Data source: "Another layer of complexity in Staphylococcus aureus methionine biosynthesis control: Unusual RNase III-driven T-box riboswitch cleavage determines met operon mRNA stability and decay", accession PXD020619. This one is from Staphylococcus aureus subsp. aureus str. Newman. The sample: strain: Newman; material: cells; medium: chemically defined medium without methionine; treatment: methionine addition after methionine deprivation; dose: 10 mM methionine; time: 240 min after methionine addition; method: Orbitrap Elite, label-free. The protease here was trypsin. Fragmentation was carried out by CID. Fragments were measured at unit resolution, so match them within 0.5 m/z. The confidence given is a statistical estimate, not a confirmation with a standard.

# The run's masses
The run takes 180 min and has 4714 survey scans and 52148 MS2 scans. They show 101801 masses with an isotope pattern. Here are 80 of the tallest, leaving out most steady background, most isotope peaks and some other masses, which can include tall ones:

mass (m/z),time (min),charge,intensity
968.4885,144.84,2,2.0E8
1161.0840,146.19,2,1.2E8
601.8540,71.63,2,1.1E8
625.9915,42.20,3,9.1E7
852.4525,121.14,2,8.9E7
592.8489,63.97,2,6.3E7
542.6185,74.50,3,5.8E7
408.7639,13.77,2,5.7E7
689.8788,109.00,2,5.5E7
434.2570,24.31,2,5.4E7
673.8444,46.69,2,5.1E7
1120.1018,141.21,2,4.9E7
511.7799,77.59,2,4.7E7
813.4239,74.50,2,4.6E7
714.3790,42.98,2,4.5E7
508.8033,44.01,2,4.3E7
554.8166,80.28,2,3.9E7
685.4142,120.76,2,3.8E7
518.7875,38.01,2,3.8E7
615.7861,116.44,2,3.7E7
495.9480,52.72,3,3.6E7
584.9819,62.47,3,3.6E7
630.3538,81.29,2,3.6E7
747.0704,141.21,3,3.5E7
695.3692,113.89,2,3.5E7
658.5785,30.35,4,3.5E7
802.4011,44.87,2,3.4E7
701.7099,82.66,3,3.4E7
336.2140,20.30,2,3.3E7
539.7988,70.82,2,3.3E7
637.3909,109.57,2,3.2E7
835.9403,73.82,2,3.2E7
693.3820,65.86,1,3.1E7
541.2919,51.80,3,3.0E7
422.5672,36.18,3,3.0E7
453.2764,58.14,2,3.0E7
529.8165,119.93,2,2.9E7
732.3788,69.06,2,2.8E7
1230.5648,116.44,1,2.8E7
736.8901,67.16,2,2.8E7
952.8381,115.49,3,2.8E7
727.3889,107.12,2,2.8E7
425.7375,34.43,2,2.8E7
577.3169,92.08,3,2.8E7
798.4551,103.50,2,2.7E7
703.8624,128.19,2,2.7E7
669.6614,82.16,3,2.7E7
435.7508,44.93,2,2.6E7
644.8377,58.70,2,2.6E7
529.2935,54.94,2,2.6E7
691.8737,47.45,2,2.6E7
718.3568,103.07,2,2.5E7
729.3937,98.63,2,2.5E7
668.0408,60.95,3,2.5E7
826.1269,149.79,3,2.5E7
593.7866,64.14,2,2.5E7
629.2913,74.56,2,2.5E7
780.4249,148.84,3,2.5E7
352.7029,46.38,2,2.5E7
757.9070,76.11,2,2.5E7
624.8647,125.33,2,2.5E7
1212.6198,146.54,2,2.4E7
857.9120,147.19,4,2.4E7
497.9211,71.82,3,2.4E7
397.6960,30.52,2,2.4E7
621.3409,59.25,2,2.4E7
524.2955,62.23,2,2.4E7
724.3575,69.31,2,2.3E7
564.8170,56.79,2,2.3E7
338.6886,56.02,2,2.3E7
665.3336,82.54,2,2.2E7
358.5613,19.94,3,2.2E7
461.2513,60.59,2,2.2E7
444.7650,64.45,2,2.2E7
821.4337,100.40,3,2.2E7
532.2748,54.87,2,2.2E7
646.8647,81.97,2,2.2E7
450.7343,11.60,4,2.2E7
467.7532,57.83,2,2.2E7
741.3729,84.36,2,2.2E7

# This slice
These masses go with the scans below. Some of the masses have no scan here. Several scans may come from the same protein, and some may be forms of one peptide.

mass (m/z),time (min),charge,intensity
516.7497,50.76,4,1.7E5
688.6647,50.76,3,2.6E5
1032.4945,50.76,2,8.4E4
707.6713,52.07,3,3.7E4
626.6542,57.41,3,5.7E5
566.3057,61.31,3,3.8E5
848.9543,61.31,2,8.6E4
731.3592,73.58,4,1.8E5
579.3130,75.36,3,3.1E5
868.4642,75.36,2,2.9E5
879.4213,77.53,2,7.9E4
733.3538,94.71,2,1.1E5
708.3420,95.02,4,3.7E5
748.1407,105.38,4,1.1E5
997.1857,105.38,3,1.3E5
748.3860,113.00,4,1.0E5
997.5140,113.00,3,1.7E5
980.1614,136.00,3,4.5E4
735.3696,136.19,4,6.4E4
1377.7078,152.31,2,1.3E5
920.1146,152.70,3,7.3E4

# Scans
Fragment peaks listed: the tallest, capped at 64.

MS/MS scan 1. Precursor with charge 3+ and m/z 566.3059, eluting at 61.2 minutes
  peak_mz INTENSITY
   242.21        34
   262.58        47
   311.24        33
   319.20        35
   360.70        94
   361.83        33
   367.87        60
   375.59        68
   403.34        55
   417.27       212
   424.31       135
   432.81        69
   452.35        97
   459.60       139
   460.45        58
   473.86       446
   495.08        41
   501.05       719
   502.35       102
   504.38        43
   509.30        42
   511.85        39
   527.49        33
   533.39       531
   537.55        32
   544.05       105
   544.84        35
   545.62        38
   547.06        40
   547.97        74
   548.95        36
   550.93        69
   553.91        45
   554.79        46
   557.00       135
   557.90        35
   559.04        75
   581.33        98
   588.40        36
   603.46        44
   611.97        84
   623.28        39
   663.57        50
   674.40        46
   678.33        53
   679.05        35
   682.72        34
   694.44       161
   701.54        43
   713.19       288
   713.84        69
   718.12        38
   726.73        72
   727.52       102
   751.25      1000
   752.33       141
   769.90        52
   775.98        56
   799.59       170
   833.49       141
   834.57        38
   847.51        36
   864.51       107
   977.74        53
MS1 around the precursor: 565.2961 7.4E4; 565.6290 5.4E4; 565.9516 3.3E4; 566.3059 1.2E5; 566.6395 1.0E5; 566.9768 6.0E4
Peak labels: 751.25: y13^2 | 501.05: y13^3 | 533.39: y14^3 | 473.86: b8^2 | 417.27: b7^2 | 799.59: y14^2 | 694.44: y6 | 833.49: b7 | 864.51: y8 | 502.35: b9^2 | 581.33: y5 | 452.35: y4 | 360.70: b6^2 | 559.04: b10^2 | 432.81: y8^2 | 775.98: b14^2 | 977.74: y9 | 834.57: b7 M+1
Best hit: VPHRDDLIGLEAAYK
How sure: 99%
Alternative assignments: none
Protein: UDP-N-acetylmuramoyl-L-alanyl-D-glutamate--L-lysine ligase (murE, P65479)

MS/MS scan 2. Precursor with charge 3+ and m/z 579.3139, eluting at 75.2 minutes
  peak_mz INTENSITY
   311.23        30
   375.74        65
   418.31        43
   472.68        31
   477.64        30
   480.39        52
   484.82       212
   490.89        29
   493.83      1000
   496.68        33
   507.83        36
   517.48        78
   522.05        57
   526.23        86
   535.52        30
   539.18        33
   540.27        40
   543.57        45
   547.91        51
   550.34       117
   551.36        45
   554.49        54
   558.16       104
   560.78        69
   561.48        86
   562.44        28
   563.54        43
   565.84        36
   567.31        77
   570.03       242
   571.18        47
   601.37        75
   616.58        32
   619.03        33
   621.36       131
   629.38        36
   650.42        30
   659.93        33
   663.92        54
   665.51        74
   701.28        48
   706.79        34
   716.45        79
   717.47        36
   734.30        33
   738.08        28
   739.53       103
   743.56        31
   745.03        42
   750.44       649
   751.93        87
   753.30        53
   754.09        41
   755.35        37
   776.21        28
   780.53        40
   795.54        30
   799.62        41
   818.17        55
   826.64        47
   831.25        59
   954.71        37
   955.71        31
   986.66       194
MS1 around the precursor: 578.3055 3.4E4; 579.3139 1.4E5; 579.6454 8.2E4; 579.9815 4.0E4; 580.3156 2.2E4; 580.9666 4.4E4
Peak labels: 493.83: y10^2 | 750.44: b7 | 484.82: y10-18^2 | 986.66: y10 | 621.36: b6 | 550.34: b5 | 558.16: y11^2 | 751.93: b15^2 | 716.45: b14^2 | 517.48: y5 | 560.78: b11^2 | 551.36: b5 M+1 | 418.31: y4 | 659.93: b13^2 | 650.42: y13^2
Best hit: HAIDIAEPGDTVVLASK
How sure: 99%
Alternative assignments: none
Protein: UDP-N-acetylmuramoyl-L-alanyl-D-glutamate--L-lysine ligase (murE, P65479)

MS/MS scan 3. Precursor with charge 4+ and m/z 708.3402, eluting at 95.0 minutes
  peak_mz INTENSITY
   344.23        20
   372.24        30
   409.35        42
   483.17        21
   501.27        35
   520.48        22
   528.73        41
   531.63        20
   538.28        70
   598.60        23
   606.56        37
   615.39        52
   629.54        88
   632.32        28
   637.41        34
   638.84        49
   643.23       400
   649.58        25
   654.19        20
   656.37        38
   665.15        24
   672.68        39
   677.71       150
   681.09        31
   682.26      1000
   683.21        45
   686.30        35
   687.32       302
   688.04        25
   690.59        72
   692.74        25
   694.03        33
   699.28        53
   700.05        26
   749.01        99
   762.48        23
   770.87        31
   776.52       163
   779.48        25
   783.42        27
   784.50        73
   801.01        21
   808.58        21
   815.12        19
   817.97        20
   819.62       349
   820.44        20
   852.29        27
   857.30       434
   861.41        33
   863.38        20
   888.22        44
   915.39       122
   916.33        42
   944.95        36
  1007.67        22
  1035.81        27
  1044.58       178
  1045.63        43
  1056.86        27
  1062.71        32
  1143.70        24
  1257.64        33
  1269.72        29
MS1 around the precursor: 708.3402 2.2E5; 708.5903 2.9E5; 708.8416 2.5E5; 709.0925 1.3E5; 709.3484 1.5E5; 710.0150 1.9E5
Peak labels: none made
Best hit: none found

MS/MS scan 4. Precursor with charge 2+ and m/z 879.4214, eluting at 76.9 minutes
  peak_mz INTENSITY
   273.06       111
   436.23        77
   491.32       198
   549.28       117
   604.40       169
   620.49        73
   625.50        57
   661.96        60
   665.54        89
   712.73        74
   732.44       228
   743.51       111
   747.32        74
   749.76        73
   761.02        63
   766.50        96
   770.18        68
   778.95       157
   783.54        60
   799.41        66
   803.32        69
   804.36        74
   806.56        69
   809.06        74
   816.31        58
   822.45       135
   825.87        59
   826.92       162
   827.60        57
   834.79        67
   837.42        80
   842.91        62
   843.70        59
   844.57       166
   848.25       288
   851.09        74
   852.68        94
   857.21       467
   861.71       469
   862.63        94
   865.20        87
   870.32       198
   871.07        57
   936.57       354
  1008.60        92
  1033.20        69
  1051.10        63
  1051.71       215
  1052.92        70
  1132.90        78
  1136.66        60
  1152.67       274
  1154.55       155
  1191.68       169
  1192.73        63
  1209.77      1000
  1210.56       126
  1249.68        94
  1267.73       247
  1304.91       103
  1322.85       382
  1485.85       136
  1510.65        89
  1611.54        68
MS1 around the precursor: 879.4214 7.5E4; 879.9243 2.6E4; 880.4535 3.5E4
Peak labels: 1209.77: y11 | 1322.85: y12 | 936.57: y8 | 1152.67: y10 | 1267.73: b12 | 732.44: y6 | 1051.71: y9 | 870.32: precursor-18^2 | 491.32: y4 | 1191.68: y11-18 | 604.40: y5 | 778.95: y14^2 | 1154.55: b11 | 1485.85: y13 | 822.45: b8 | 549.28: b5 | 743.51: y13^2 | 273.06: b3 | 1249.68: b12-18 | 1008.60: b10-18 | 1510.65: b14 | 436.23: b4 | 804.36: b8-18 | 1136.66: b11-18 | 661.96: y12^2
Best hit: NSAYLGTN(+0.98)GFQINETK
How sure: 98%
Alternative assignments: none
Protein: UDP-N-acetylmuramoyl-L-alanyl-D-glutamate--L-lysine ligase (murE, P65479)

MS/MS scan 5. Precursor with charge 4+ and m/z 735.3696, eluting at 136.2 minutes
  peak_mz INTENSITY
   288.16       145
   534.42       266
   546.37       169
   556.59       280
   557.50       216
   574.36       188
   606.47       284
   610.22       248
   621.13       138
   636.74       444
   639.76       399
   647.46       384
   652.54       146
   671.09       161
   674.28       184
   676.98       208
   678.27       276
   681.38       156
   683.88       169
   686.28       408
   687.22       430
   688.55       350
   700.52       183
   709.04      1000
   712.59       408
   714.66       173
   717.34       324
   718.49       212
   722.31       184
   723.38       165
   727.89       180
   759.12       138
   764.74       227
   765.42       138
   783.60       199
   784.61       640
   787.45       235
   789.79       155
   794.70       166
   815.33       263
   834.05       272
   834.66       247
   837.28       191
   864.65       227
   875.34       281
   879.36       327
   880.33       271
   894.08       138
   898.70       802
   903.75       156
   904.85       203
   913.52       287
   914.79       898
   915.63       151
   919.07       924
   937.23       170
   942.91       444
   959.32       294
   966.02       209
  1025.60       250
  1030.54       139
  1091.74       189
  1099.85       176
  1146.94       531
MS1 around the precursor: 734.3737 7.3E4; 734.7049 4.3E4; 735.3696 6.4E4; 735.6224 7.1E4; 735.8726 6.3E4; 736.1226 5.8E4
Peak labels: 919.07: y23^3 | 898.70: y15^2 | 784.61: y13^2 | 1146.94: b20^2 | 942.91: y24^3 | 636.74: b11^2 | 686.28: b12^2 | 647.46: y5 | 606.47: y10^2 | 875.34: y22^3 | 556.59: y14^3 | 834.05: y14^2 | 534.42: y4 | 1025.60: b18^2 | 787.45: b7 | 864.65: b15^2 | 727.89: y12^2 | 546.37: b5 | 671.09: y11^2 | 288.16: y2 | 1030.54: b9
Best hit: IAMDDLKNELEVINEGHQIELMDLR
How sure: 99%
Alternative assignments: none
Protein: FMN-dependent NADPH-azoreductase (NWMN_0332, A0A0H3K6V5)

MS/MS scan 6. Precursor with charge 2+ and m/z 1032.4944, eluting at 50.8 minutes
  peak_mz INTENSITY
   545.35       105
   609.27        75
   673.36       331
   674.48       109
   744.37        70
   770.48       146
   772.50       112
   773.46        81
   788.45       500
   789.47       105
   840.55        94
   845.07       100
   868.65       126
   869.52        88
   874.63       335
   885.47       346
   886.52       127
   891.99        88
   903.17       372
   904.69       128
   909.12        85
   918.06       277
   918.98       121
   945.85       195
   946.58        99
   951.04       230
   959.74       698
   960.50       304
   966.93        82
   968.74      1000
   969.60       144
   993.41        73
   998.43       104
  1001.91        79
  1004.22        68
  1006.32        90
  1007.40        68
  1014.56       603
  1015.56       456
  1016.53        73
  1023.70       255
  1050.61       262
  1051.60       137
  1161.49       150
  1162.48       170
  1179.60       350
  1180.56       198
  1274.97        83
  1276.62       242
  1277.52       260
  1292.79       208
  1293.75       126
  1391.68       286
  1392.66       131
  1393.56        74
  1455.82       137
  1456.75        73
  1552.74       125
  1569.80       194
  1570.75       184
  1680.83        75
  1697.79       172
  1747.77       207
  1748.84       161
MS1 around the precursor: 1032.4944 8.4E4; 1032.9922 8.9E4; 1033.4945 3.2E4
Peak labels: 968.74: y16^2 | 959.74: b17^2 or y16-18^2 | 1014.56: b9 | 788.45: y7 | 1015.56: b9 M+1 | 903.17: b16^2 | 1179.60: y10 | 885.47: b8 | 874.63: b15^2 | 673.36: y6 | 1391.68: b12 | 918.06: y15^2 | 1050.61: y9 | 1023.70: precursor-18^2 | 1276.62: b11 | 1292.79: y11 | 1747.77: b15 | 1180.56: y10 M+1 | 1569.80: y13 | 1570.75: y13 M+1 | 1697.79: y14 | 1748.84: b15 M+1 | 1161.49: b10 | 770.48: y7-18 | 1051.60: y9 M+1 | 1455.82: y12 | 1392.66: b12 M+1 | 1293.75: y11 M+1 | 1552.74: y13-17 | 772.50: b7 | 674.48: y6 M+1 | 789.47: y7 M+1 | 840.55: y14-18^2 | 909.12: y15-18^2 | 609.27: b6 | 1680.83: y14-17 | 1456.75: y12 M+1 | 744.37: a7 | 1004.22: y17^2
Best hit: GATHQNYIEFDDRAEGIK
How sure: 99%
Alternative assignments: none
Protein: UDP-N-acetylmuramoyl-L-alanyl-D-glutamate--L-lysine ligase (murE, P65479)

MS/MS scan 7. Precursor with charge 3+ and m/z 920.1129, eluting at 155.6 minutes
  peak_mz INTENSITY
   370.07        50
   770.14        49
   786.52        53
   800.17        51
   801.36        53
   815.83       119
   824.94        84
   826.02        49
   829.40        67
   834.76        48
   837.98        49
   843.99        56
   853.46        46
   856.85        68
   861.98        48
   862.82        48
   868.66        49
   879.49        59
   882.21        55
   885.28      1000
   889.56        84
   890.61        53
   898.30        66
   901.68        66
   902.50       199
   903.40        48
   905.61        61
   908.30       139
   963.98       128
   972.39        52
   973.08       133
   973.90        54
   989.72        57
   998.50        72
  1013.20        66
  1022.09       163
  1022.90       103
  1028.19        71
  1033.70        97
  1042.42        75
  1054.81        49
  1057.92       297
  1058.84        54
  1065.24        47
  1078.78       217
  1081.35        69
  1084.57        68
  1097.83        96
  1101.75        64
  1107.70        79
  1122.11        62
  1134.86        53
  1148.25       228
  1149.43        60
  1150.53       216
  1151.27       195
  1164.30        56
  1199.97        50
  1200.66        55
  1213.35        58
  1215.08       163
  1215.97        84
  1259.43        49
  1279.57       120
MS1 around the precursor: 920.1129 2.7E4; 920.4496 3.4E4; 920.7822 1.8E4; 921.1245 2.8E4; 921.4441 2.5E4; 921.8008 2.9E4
Peak labels: none made
Best hit: unknown

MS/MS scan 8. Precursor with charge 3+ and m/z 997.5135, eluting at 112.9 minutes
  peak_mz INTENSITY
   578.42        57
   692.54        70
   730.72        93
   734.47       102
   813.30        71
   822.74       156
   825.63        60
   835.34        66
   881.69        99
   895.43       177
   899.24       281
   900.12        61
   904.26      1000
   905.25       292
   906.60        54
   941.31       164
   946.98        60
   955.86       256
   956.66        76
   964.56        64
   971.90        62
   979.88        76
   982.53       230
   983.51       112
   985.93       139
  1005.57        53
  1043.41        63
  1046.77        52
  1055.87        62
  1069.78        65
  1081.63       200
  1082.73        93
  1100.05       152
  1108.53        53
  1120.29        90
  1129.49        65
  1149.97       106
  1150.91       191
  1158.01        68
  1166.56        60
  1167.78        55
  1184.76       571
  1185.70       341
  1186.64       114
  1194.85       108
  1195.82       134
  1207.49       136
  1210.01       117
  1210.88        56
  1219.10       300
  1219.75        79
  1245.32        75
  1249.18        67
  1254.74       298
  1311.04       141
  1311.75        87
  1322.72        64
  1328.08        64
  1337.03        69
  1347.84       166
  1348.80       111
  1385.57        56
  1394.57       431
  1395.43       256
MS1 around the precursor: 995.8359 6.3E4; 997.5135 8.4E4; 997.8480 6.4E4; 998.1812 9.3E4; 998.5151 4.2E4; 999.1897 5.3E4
Peak labels: 904.26: y17^2 | 1184.76: b11 | 1394.57: b26^2 | 1185.70: b11 M+1 | 899.24: b16^2 | 955.86: b17^2 | 982.53: y10 | 1081.63: y11 | 1347.84: b12 | 822.74: y16^2 | 1311.04: y24^2 | 1207.49: b22^2 | 983.51: y10 M+1 | 1348.80: b12 M+1 | 1194.85: y12 | 1149.97: y21^2 | 734.47: y8 | 881.69: y9 | 1082.73: y11 M+1 | 730.72: y14^2 | 1120.29: b20-18^2 | 692.54: b7 | 1337.03: b25^2 | 1069.78: b10 | 1322.72: y13 | 1055.87: b19^2 | 578.42: y6 | 906.60: b9
Best hit: VASILAHTLYDYPSHQLVTFGVTGTN(+0.98)GK
How sure: 90%
Alternative assignments: none
Protein: UDP-N-acetylmuramoyl-L-alanyl-D-glutamate--L-lysine ligase (murE, P65479)

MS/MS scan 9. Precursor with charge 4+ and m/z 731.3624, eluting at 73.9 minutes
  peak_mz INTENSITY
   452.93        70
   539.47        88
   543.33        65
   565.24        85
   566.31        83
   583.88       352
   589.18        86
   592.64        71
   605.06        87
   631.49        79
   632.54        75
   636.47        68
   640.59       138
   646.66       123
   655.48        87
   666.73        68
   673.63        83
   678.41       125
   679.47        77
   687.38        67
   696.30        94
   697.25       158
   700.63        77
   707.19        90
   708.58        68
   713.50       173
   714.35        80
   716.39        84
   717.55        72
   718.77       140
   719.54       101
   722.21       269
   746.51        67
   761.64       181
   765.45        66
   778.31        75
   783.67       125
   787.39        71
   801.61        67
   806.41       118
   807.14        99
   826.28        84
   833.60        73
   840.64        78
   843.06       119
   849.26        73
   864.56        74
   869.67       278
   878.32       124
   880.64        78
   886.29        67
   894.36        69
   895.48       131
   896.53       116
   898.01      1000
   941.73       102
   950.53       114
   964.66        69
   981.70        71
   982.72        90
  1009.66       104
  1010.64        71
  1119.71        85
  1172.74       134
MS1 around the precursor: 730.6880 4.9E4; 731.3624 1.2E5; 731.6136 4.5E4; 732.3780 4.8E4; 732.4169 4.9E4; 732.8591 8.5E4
Peak labels: 898.01: y24^3 | 583.88: y10^2 | 869.67: y15^2 or b16-18^2 | 761.64: y13^2 | 640.59: y11^2 | 878.32: b16^2 | 806.41: y22^3 | 941.73: y25^3 or y8 | 589.18: y5 | 826.28: y14^2 | 765.45: b14^2 | 543.33: b10^2
Best hit: VMFQGNHAEAVSEELLPQHSQLNTNK picked at isotope +1
How sure: 98%
Alternative assignments: none
Protein: Ribonuclease HIII (rnhC, A6QG41)

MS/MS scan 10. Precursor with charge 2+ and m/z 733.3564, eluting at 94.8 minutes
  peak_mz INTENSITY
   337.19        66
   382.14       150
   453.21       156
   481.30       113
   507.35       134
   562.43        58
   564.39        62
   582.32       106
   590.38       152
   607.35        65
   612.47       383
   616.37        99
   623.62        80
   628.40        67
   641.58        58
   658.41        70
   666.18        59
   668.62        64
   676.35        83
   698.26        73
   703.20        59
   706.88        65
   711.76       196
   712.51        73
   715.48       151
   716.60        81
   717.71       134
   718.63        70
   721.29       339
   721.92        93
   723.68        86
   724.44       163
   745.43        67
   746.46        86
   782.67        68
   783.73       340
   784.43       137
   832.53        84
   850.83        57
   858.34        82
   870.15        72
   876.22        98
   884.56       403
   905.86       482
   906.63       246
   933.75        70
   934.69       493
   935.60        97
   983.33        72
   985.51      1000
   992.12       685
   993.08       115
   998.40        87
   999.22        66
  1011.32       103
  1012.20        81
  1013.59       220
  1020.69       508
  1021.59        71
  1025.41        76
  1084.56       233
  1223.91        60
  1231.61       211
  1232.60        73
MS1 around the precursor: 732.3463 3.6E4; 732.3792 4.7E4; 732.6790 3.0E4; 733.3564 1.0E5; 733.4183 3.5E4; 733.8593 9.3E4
Peak labels: 985.51: y8 | 884.56: y7 | 721.29: y6 | 1084.56: y9 | 1231.61: y10 | 724.44: precursor-18^2 | 453.21: a4 | 590.38: y5 | 382.14: b3 | 481.30: b4 | 582.32: b5 | 616.37: y10^2 | 858.34: b7-18 | 1232.60: b10 | 745.43: b6 | 607.35: y10-18^2 | 564.39: b5-18
Best hit: YAFVTYMDQISK
How sure: 99%
Alternative assignments: none
Protein: Ribonuclease HIII (rnhC, A6QG41)

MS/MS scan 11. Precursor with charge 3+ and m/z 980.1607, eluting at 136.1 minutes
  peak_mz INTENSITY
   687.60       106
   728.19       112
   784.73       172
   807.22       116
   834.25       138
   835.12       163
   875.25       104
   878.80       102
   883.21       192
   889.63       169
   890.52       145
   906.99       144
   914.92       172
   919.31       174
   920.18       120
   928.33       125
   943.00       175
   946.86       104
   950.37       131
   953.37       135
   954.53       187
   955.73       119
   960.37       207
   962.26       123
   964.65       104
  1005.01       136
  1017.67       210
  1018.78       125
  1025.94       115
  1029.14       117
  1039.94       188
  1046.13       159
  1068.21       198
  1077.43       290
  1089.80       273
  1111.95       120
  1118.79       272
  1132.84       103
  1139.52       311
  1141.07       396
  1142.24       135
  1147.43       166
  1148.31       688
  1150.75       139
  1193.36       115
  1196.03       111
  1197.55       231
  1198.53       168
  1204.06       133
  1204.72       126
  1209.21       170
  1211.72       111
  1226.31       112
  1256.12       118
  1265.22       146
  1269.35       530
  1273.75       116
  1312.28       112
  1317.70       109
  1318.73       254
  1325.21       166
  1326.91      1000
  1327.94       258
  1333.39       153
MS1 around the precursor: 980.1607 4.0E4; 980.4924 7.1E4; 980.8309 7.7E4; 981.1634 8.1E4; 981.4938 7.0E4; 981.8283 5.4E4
Same neutral mass as scan 5, at another charge and at about the same time. The peaks in common include scan 5's y12^2, y13^2 and y14^2.
Peak labels: 1141.07: y19^2 | 1017.67: y8 | 784.73: y13^2 | 889.63: y7 or y15-18^2 | 834.25: y14^2 | 1018.78: y8 M+1 | 1312.28: y22^2 | 728.19: y12^2 | 1211.72: y10
Best hit: IAMDDLKNELEVINEGHQIELMDLR
How sure: 90%
Alternative assignments: none
Protein: FMN-dependent NADPH-azoreductase (NWMN_0332, A0A0H3K6V5)

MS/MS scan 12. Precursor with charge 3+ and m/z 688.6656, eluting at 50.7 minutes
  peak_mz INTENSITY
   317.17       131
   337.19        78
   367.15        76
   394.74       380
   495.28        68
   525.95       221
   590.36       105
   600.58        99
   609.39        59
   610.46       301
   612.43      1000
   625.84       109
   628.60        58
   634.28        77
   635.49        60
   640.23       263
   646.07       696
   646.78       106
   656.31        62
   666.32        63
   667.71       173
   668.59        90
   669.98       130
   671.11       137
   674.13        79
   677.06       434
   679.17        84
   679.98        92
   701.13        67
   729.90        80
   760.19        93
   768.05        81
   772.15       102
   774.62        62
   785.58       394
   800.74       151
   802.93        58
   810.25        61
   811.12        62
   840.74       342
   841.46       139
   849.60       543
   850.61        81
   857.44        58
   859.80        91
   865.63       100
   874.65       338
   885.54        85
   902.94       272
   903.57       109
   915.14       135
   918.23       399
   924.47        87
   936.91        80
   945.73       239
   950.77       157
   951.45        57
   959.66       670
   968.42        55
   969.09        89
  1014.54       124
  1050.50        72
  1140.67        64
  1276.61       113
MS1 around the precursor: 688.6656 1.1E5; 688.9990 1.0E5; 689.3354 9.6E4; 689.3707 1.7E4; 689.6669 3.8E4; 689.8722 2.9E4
Same neutral mass as scan 6, at another charge and at about the same time. Recurring here: that scan's b8, b9, b11, b15^2, b16^2, y9, y15^2 and y16^2.
Peak labels: 612.43: y15^3 | 646.07: y16^3 | 959.66: b17^2 | 849.60: y14^2 | 918.23: y15^2 | 785.58: y13^2 | 394.74: y7^2 | 874.65: b15^2 | 902.94: b16^2 | 640.23: b17^3 or y16-18^3 | 525.95: y9^2 | 317.17: y3 | 669.98: y17^3 | 1014.54: b9 | 1276.61: b11 | 903.57: y8 | 646.78: y11^2 | 590.36: y10^2 | 865.63: b15-18^2 | 885.54: b8 | 337.19: y6^2 | 367.15: b4 | 1050.50: y9 | 495.28: b5 | 774.62: b13^2 | 810.25: b14^2 | 609.39: b6 | 857.44: a8 | 968.42: y16^2
Best hit: GATHQNYIEFDDRAEGIK
How sure: 99%
Alternative assignments: none
Protein: UDP-N-acetylmuramoyl-L-alanyl-D-glutamate--L-lysine ligase (murE, P65479)

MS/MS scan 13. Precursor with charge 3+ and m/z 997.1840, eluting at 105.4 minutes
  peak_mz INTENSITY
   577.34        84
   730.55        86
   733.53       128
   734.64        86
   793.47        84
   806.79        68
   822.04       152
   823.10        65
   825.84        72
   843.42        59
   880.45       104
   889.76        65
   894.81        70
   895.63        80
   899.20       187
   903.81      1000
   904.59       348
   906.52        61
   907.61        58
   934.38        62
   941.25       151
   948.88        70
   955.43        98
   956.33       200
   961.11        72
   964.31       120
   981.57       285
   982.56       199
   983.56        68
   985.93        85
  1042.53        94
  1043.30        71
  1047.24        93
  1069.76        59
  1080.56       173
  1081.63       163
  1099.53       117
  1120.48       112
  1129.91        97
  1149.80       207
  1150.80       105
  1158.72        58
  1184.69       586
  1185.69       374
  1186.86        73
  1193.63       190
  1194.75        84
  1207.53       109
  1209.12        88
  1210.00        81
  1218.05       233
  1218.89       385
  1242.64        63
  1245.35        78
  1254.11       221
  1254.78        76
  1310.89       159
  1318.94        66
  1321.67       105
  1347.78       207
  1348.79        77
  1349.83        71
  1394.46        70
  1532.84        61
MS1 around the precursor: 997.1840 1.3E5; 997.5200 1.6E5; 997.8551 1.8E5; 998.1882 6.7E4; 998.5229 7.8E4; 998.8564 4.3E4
Relative to scan 8, the neutral mass is about 0.99 Da lighter. The peaks in common include that scan's b10, b11, b12, b16^2, b17^2, b22^2, y17^2 and y21^2.
Peak labels: 903.81: y17^2 | 1184.69: b11 | 1185.69: b11 M+1 | 981.57: y10 | 1218.05: y22^2 | 1254.11: y23^2 | 1149.80: y21^2 | 1347.78: b12 | 982.56: y10 M+1 | 1193.63: y12 | 899.20: b16^2 | 1080.56: y11 | 822.04: y16^2 | 733.53: y8 | 1099.53: y20^2 | 1207.53: b22^2 | 1321.67: y13 | 880.45: y9 | 955.43: b17^2 | 1042.53: y19^2 | 793.47: b8 | 577.34: y6 | 1194.75: y12 M+1 | 1348.79: b12 M+1 | 961.11: y18^2 | 906.52: b9 | 1069.76: b10
Best hit: VASILAHTLYDYPSHQLVTFGVTGTNGK
How sure: 99%
Alternative assignments: none
Protein: UDP-N-acetylmuramoyl-L-alanyl-D-glutamate--L-lysine ligase (murE, P65479)

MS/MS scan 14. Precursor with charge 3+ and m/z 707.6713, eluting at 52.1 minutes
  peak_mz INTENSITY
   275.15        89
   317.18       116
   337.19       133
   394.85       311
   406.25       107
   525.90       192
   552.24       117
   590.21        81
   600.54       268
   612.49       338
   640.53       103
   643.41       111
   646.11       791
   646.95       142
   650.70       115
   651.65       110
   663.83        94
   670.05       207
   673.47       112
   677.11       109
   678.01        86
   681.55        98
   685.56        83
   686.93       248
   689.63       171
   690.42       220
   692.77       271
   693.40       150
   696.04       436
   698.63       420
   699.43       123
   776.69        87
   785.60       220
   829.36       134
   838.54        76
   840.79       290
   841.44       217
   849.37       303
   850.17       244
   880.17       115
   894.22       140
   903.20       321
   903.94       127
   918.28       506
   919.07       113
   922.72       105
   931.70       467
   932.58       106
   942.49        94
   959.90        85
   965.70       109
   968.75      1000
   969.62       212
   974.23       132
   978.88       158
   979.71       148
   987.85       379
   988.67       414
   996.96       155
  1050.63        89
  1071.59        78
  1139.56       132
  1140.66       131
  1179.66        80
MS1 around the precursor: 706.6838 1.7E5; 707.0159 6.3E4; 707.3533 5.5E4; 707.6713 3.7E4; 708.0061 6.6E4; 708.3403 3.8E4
Relative to scan 12, this peptide measures about 57.02 Da heavier. The peaks in common include that scan's y9^2, y10^2, y13^2, y14^2, y15^2, y15^3, y16^2 and y16^3. Moved by the same mass, divided by the ion's charge: scan 12's b5 to 552.24, b8 to 942.49, b9 to 1071.59, b14^2 to 838.54, b15^2 to 903.20.
Peak labels: 968.75: y16^2 | 646.11: y16^3 | 918.28: y15^2 | 931.70: b16^2 | 987.85: b17^2 | 612.49: y15^3 | 903.20: b15^2 | 394.85: y7^2 | 849.37: y14^2 | 785.60: y13^2 | 525.90: y9^2 | 829.36: b7 | 552.24: b5 | 317.18: y3 | 673.47: y6 | 406.25: b4-18 or b7-18^2 | 942.49: b8 | 1050.63: y9 | 590.21: y10^2 | 1179.66: y10 | 1071.59: b9 | 838.54: b14^2
Best hit: (+57.02)-GATHQNYIEFDDRAEGIK
How sure: 55%
Alternative assignments: GATH(+57.02)QNYIEFDDRAEGIK, 10%; something else, 35%
The site of the modification is ambiguous.
Protein: UDP-N-acetylmuramoyl-L-alanyl-D-glutamate--L-lysine ligase (murE, P65479), if the peptide is right

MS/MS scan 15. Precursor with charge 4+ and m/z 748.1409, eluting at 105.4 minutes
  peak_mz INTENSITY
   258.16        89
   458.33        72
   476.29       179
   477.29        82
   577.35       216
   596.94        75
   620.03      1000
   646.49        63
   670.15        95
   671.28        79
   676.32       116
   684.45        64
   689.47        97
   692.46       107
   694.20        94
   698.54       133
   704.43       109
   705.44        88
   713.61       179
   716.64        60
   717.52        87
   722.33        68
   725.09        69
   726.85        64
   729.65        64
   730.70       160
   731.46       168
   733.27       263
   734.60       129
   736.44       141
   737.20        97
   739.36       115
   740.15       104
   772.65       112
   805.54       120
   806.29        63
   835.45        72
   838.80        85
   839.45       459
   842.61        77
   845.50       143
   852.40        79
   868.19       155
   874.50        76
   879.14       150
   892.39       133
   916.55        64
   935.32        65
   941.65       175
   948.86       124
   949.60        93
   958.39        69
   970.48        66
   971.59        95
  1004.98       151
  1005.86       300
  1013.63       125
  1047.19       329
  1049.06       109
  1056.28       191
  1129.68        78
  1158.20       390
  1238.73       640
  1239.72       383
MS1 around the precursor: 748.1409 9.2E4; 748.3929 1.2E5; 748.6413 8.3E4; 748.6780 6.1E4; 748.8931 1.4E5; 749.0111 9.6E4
Peak labels: 733.27: y8 or y20^3 | 577.35: y6 | 476.29: y5 | 1004.98: b18^2 | 948.86: b27^3 | 676.32: y7 | 692.46: b7 | 258.16: b3 | 458.33: y5-18
Best hit: VASILAHTLYDYPSHQLVTFGVTGTNGK
How sure: 90%
Alternative assignments: none
Protein: UDP-N-acetylmuramoyl-L-alanyl-D-glutamate--L-lysine ligase (murE, P65479)

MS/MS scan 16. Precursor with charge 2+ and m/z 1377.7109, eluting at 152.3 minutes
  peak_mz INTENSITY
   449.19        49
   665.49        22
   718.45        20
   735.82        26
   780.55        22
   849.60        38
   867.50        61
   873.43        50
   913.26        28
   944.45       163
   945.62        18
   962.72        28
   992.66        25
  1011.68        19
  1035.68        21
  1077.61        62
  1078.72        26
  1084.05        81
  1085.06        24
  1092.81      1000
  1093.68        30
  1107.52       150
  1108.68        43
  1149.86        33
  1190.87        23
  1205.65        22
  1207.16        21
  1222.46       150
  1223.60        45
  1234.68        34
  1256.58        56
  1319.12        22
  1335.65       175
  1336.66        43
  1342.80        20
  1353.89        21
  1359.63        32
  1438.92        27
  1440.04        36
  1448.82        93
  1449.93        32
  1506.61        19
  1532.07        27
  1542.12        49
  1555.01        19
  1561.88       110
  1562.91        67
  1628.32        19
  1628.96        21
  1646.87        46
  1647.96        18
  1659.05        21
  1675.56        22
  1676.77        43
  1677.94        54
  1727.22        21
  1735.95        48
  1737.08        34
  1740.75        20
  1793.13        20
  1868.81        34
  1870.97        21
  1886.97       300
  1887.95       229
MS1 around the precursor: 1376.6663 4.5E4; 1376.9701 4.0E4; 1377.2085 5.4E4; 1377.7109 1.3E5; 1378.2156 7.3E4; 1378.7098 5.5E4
Peak labels: 1092.81: y20^2 | 1886.97: y17 | 1887.95: y17 M+1 | 1335.65: y12 | 944.45: y9 | 1107.52: y10 | 1222.46: y11 | 1561.88: y14 | 1448.82: y13 | 1084.05: y20-18^2 or y20-17^2 | 1562.91: y14 M+1 | 1077.61: b10 | 867.50: b8 | 1677.94: y15 M+1 | 873.43: y8 | 449.19: y4 | 1646.87: b15 | 1223.60: y11 M+1 | 1336.66: y12 M+1 | 1676.77: y15 | 1108.68: y10 M+1 | 849.60: b8-18 | 1449.93: y13 M+1 | 1078.72: b10 M+1 | 1628.96: b15-18 | 945.62: y9 M+1 | 1647.96: b15 M+1
Best hit: LEVLDPSLPIDLIIDYAHTADGMNK picked at isotope +1
How sure: 99%
Alternative assignments: none
Protein: UDP-N-acetylmuramoyl-L-alanyl-D-glutamate--L-lysine ligase (murE, P65479)

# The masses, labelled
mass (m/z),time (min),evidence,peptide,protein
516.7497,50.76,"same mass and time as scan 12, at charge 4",GATHQNYIEFDDRAEGIK,murE
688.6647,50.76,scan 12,GATHQNYIEFDDRAEGIK,murE
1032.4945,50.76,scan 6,GATHQNYIEFDDRAEGIK,murE
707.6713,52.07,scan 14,(+57.02)-GATHQNYIEFDDRAEGIK (uncertain),"murE, if the peptide is right"
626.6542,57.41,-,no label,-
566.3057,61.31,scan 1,VPHRDDLIGLEAAYK,murE
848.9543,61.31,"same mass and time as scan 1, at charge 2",VPHRDDLIGLEAAYK,murE
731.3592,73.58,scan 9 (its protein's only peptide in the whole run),VMFQGNHAEAVSEELLPQHSQLNTNK picked at isotope +1,rnhC (rests on one peptide)
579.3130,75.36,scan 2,HAIDIAEPGDTVVLASK,murE
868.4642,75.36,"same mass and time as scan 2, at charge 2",HAIDIAEPGDTVVLASK,murE
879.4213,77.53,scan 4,NSAYLGTN(+0.98)GFQINETK,murE
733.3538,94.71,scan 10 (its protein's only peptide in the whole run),YAFVTYMDQISK,rnhC (rests on one peptide)
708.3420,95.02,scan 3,no label,-
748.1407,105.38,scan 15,VASILAHTLYDYPSHQLVTFGVTGTNGK,murE
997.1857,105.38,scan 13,VASILAHTLYDYPSHQLVTFGVTGTNGK,murE
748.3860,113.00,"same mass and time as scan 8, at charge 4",VASILAHTLYDYPSHQLVTFGVTGTN(+0.98)GK,murE
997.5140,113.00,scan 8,VASILAHTLYDYPSHQLVTFGVTGTN(+0.98)GK,murE
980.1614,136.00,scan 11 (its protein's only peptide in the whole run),IAMDDLKNELEVINEGHQIELMDLR,FMN-dependent NADPH-azoreductase (A0A0H3K6V5) (rests on one peptide)
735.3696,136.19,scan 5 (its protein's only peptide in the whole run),IAMDDLKNELEVINEGHQIELMDLR,FMN-dependent NADPH-azoreductase (A0A0H3K6V5) (rests on one peptide)
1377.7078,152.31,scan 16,LEVLDPSLPIDLIIDYAHTADGMNK picked at isotope +1,murE
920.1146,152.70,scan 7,no label,-

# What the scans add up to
- Scans 1, 2, 4, 6, 8, 12, 13, 15 and 16: 6 peptides of UDP-N-acetylmuramoyl-L-alanyl-D-glutamate--L-lysine ligase (murE, P65479). These scans cover residues 87-114, 131-146, 336-360, 423-457 and 471-485 of its 494 residues. Scan 14 may belong here too.
- Scans 9 and 10: 2 peptides of Ribonuclease HIII (rnhC, A6QG41). These scans cover residues 50-75 and 250-261 of its 312 residues.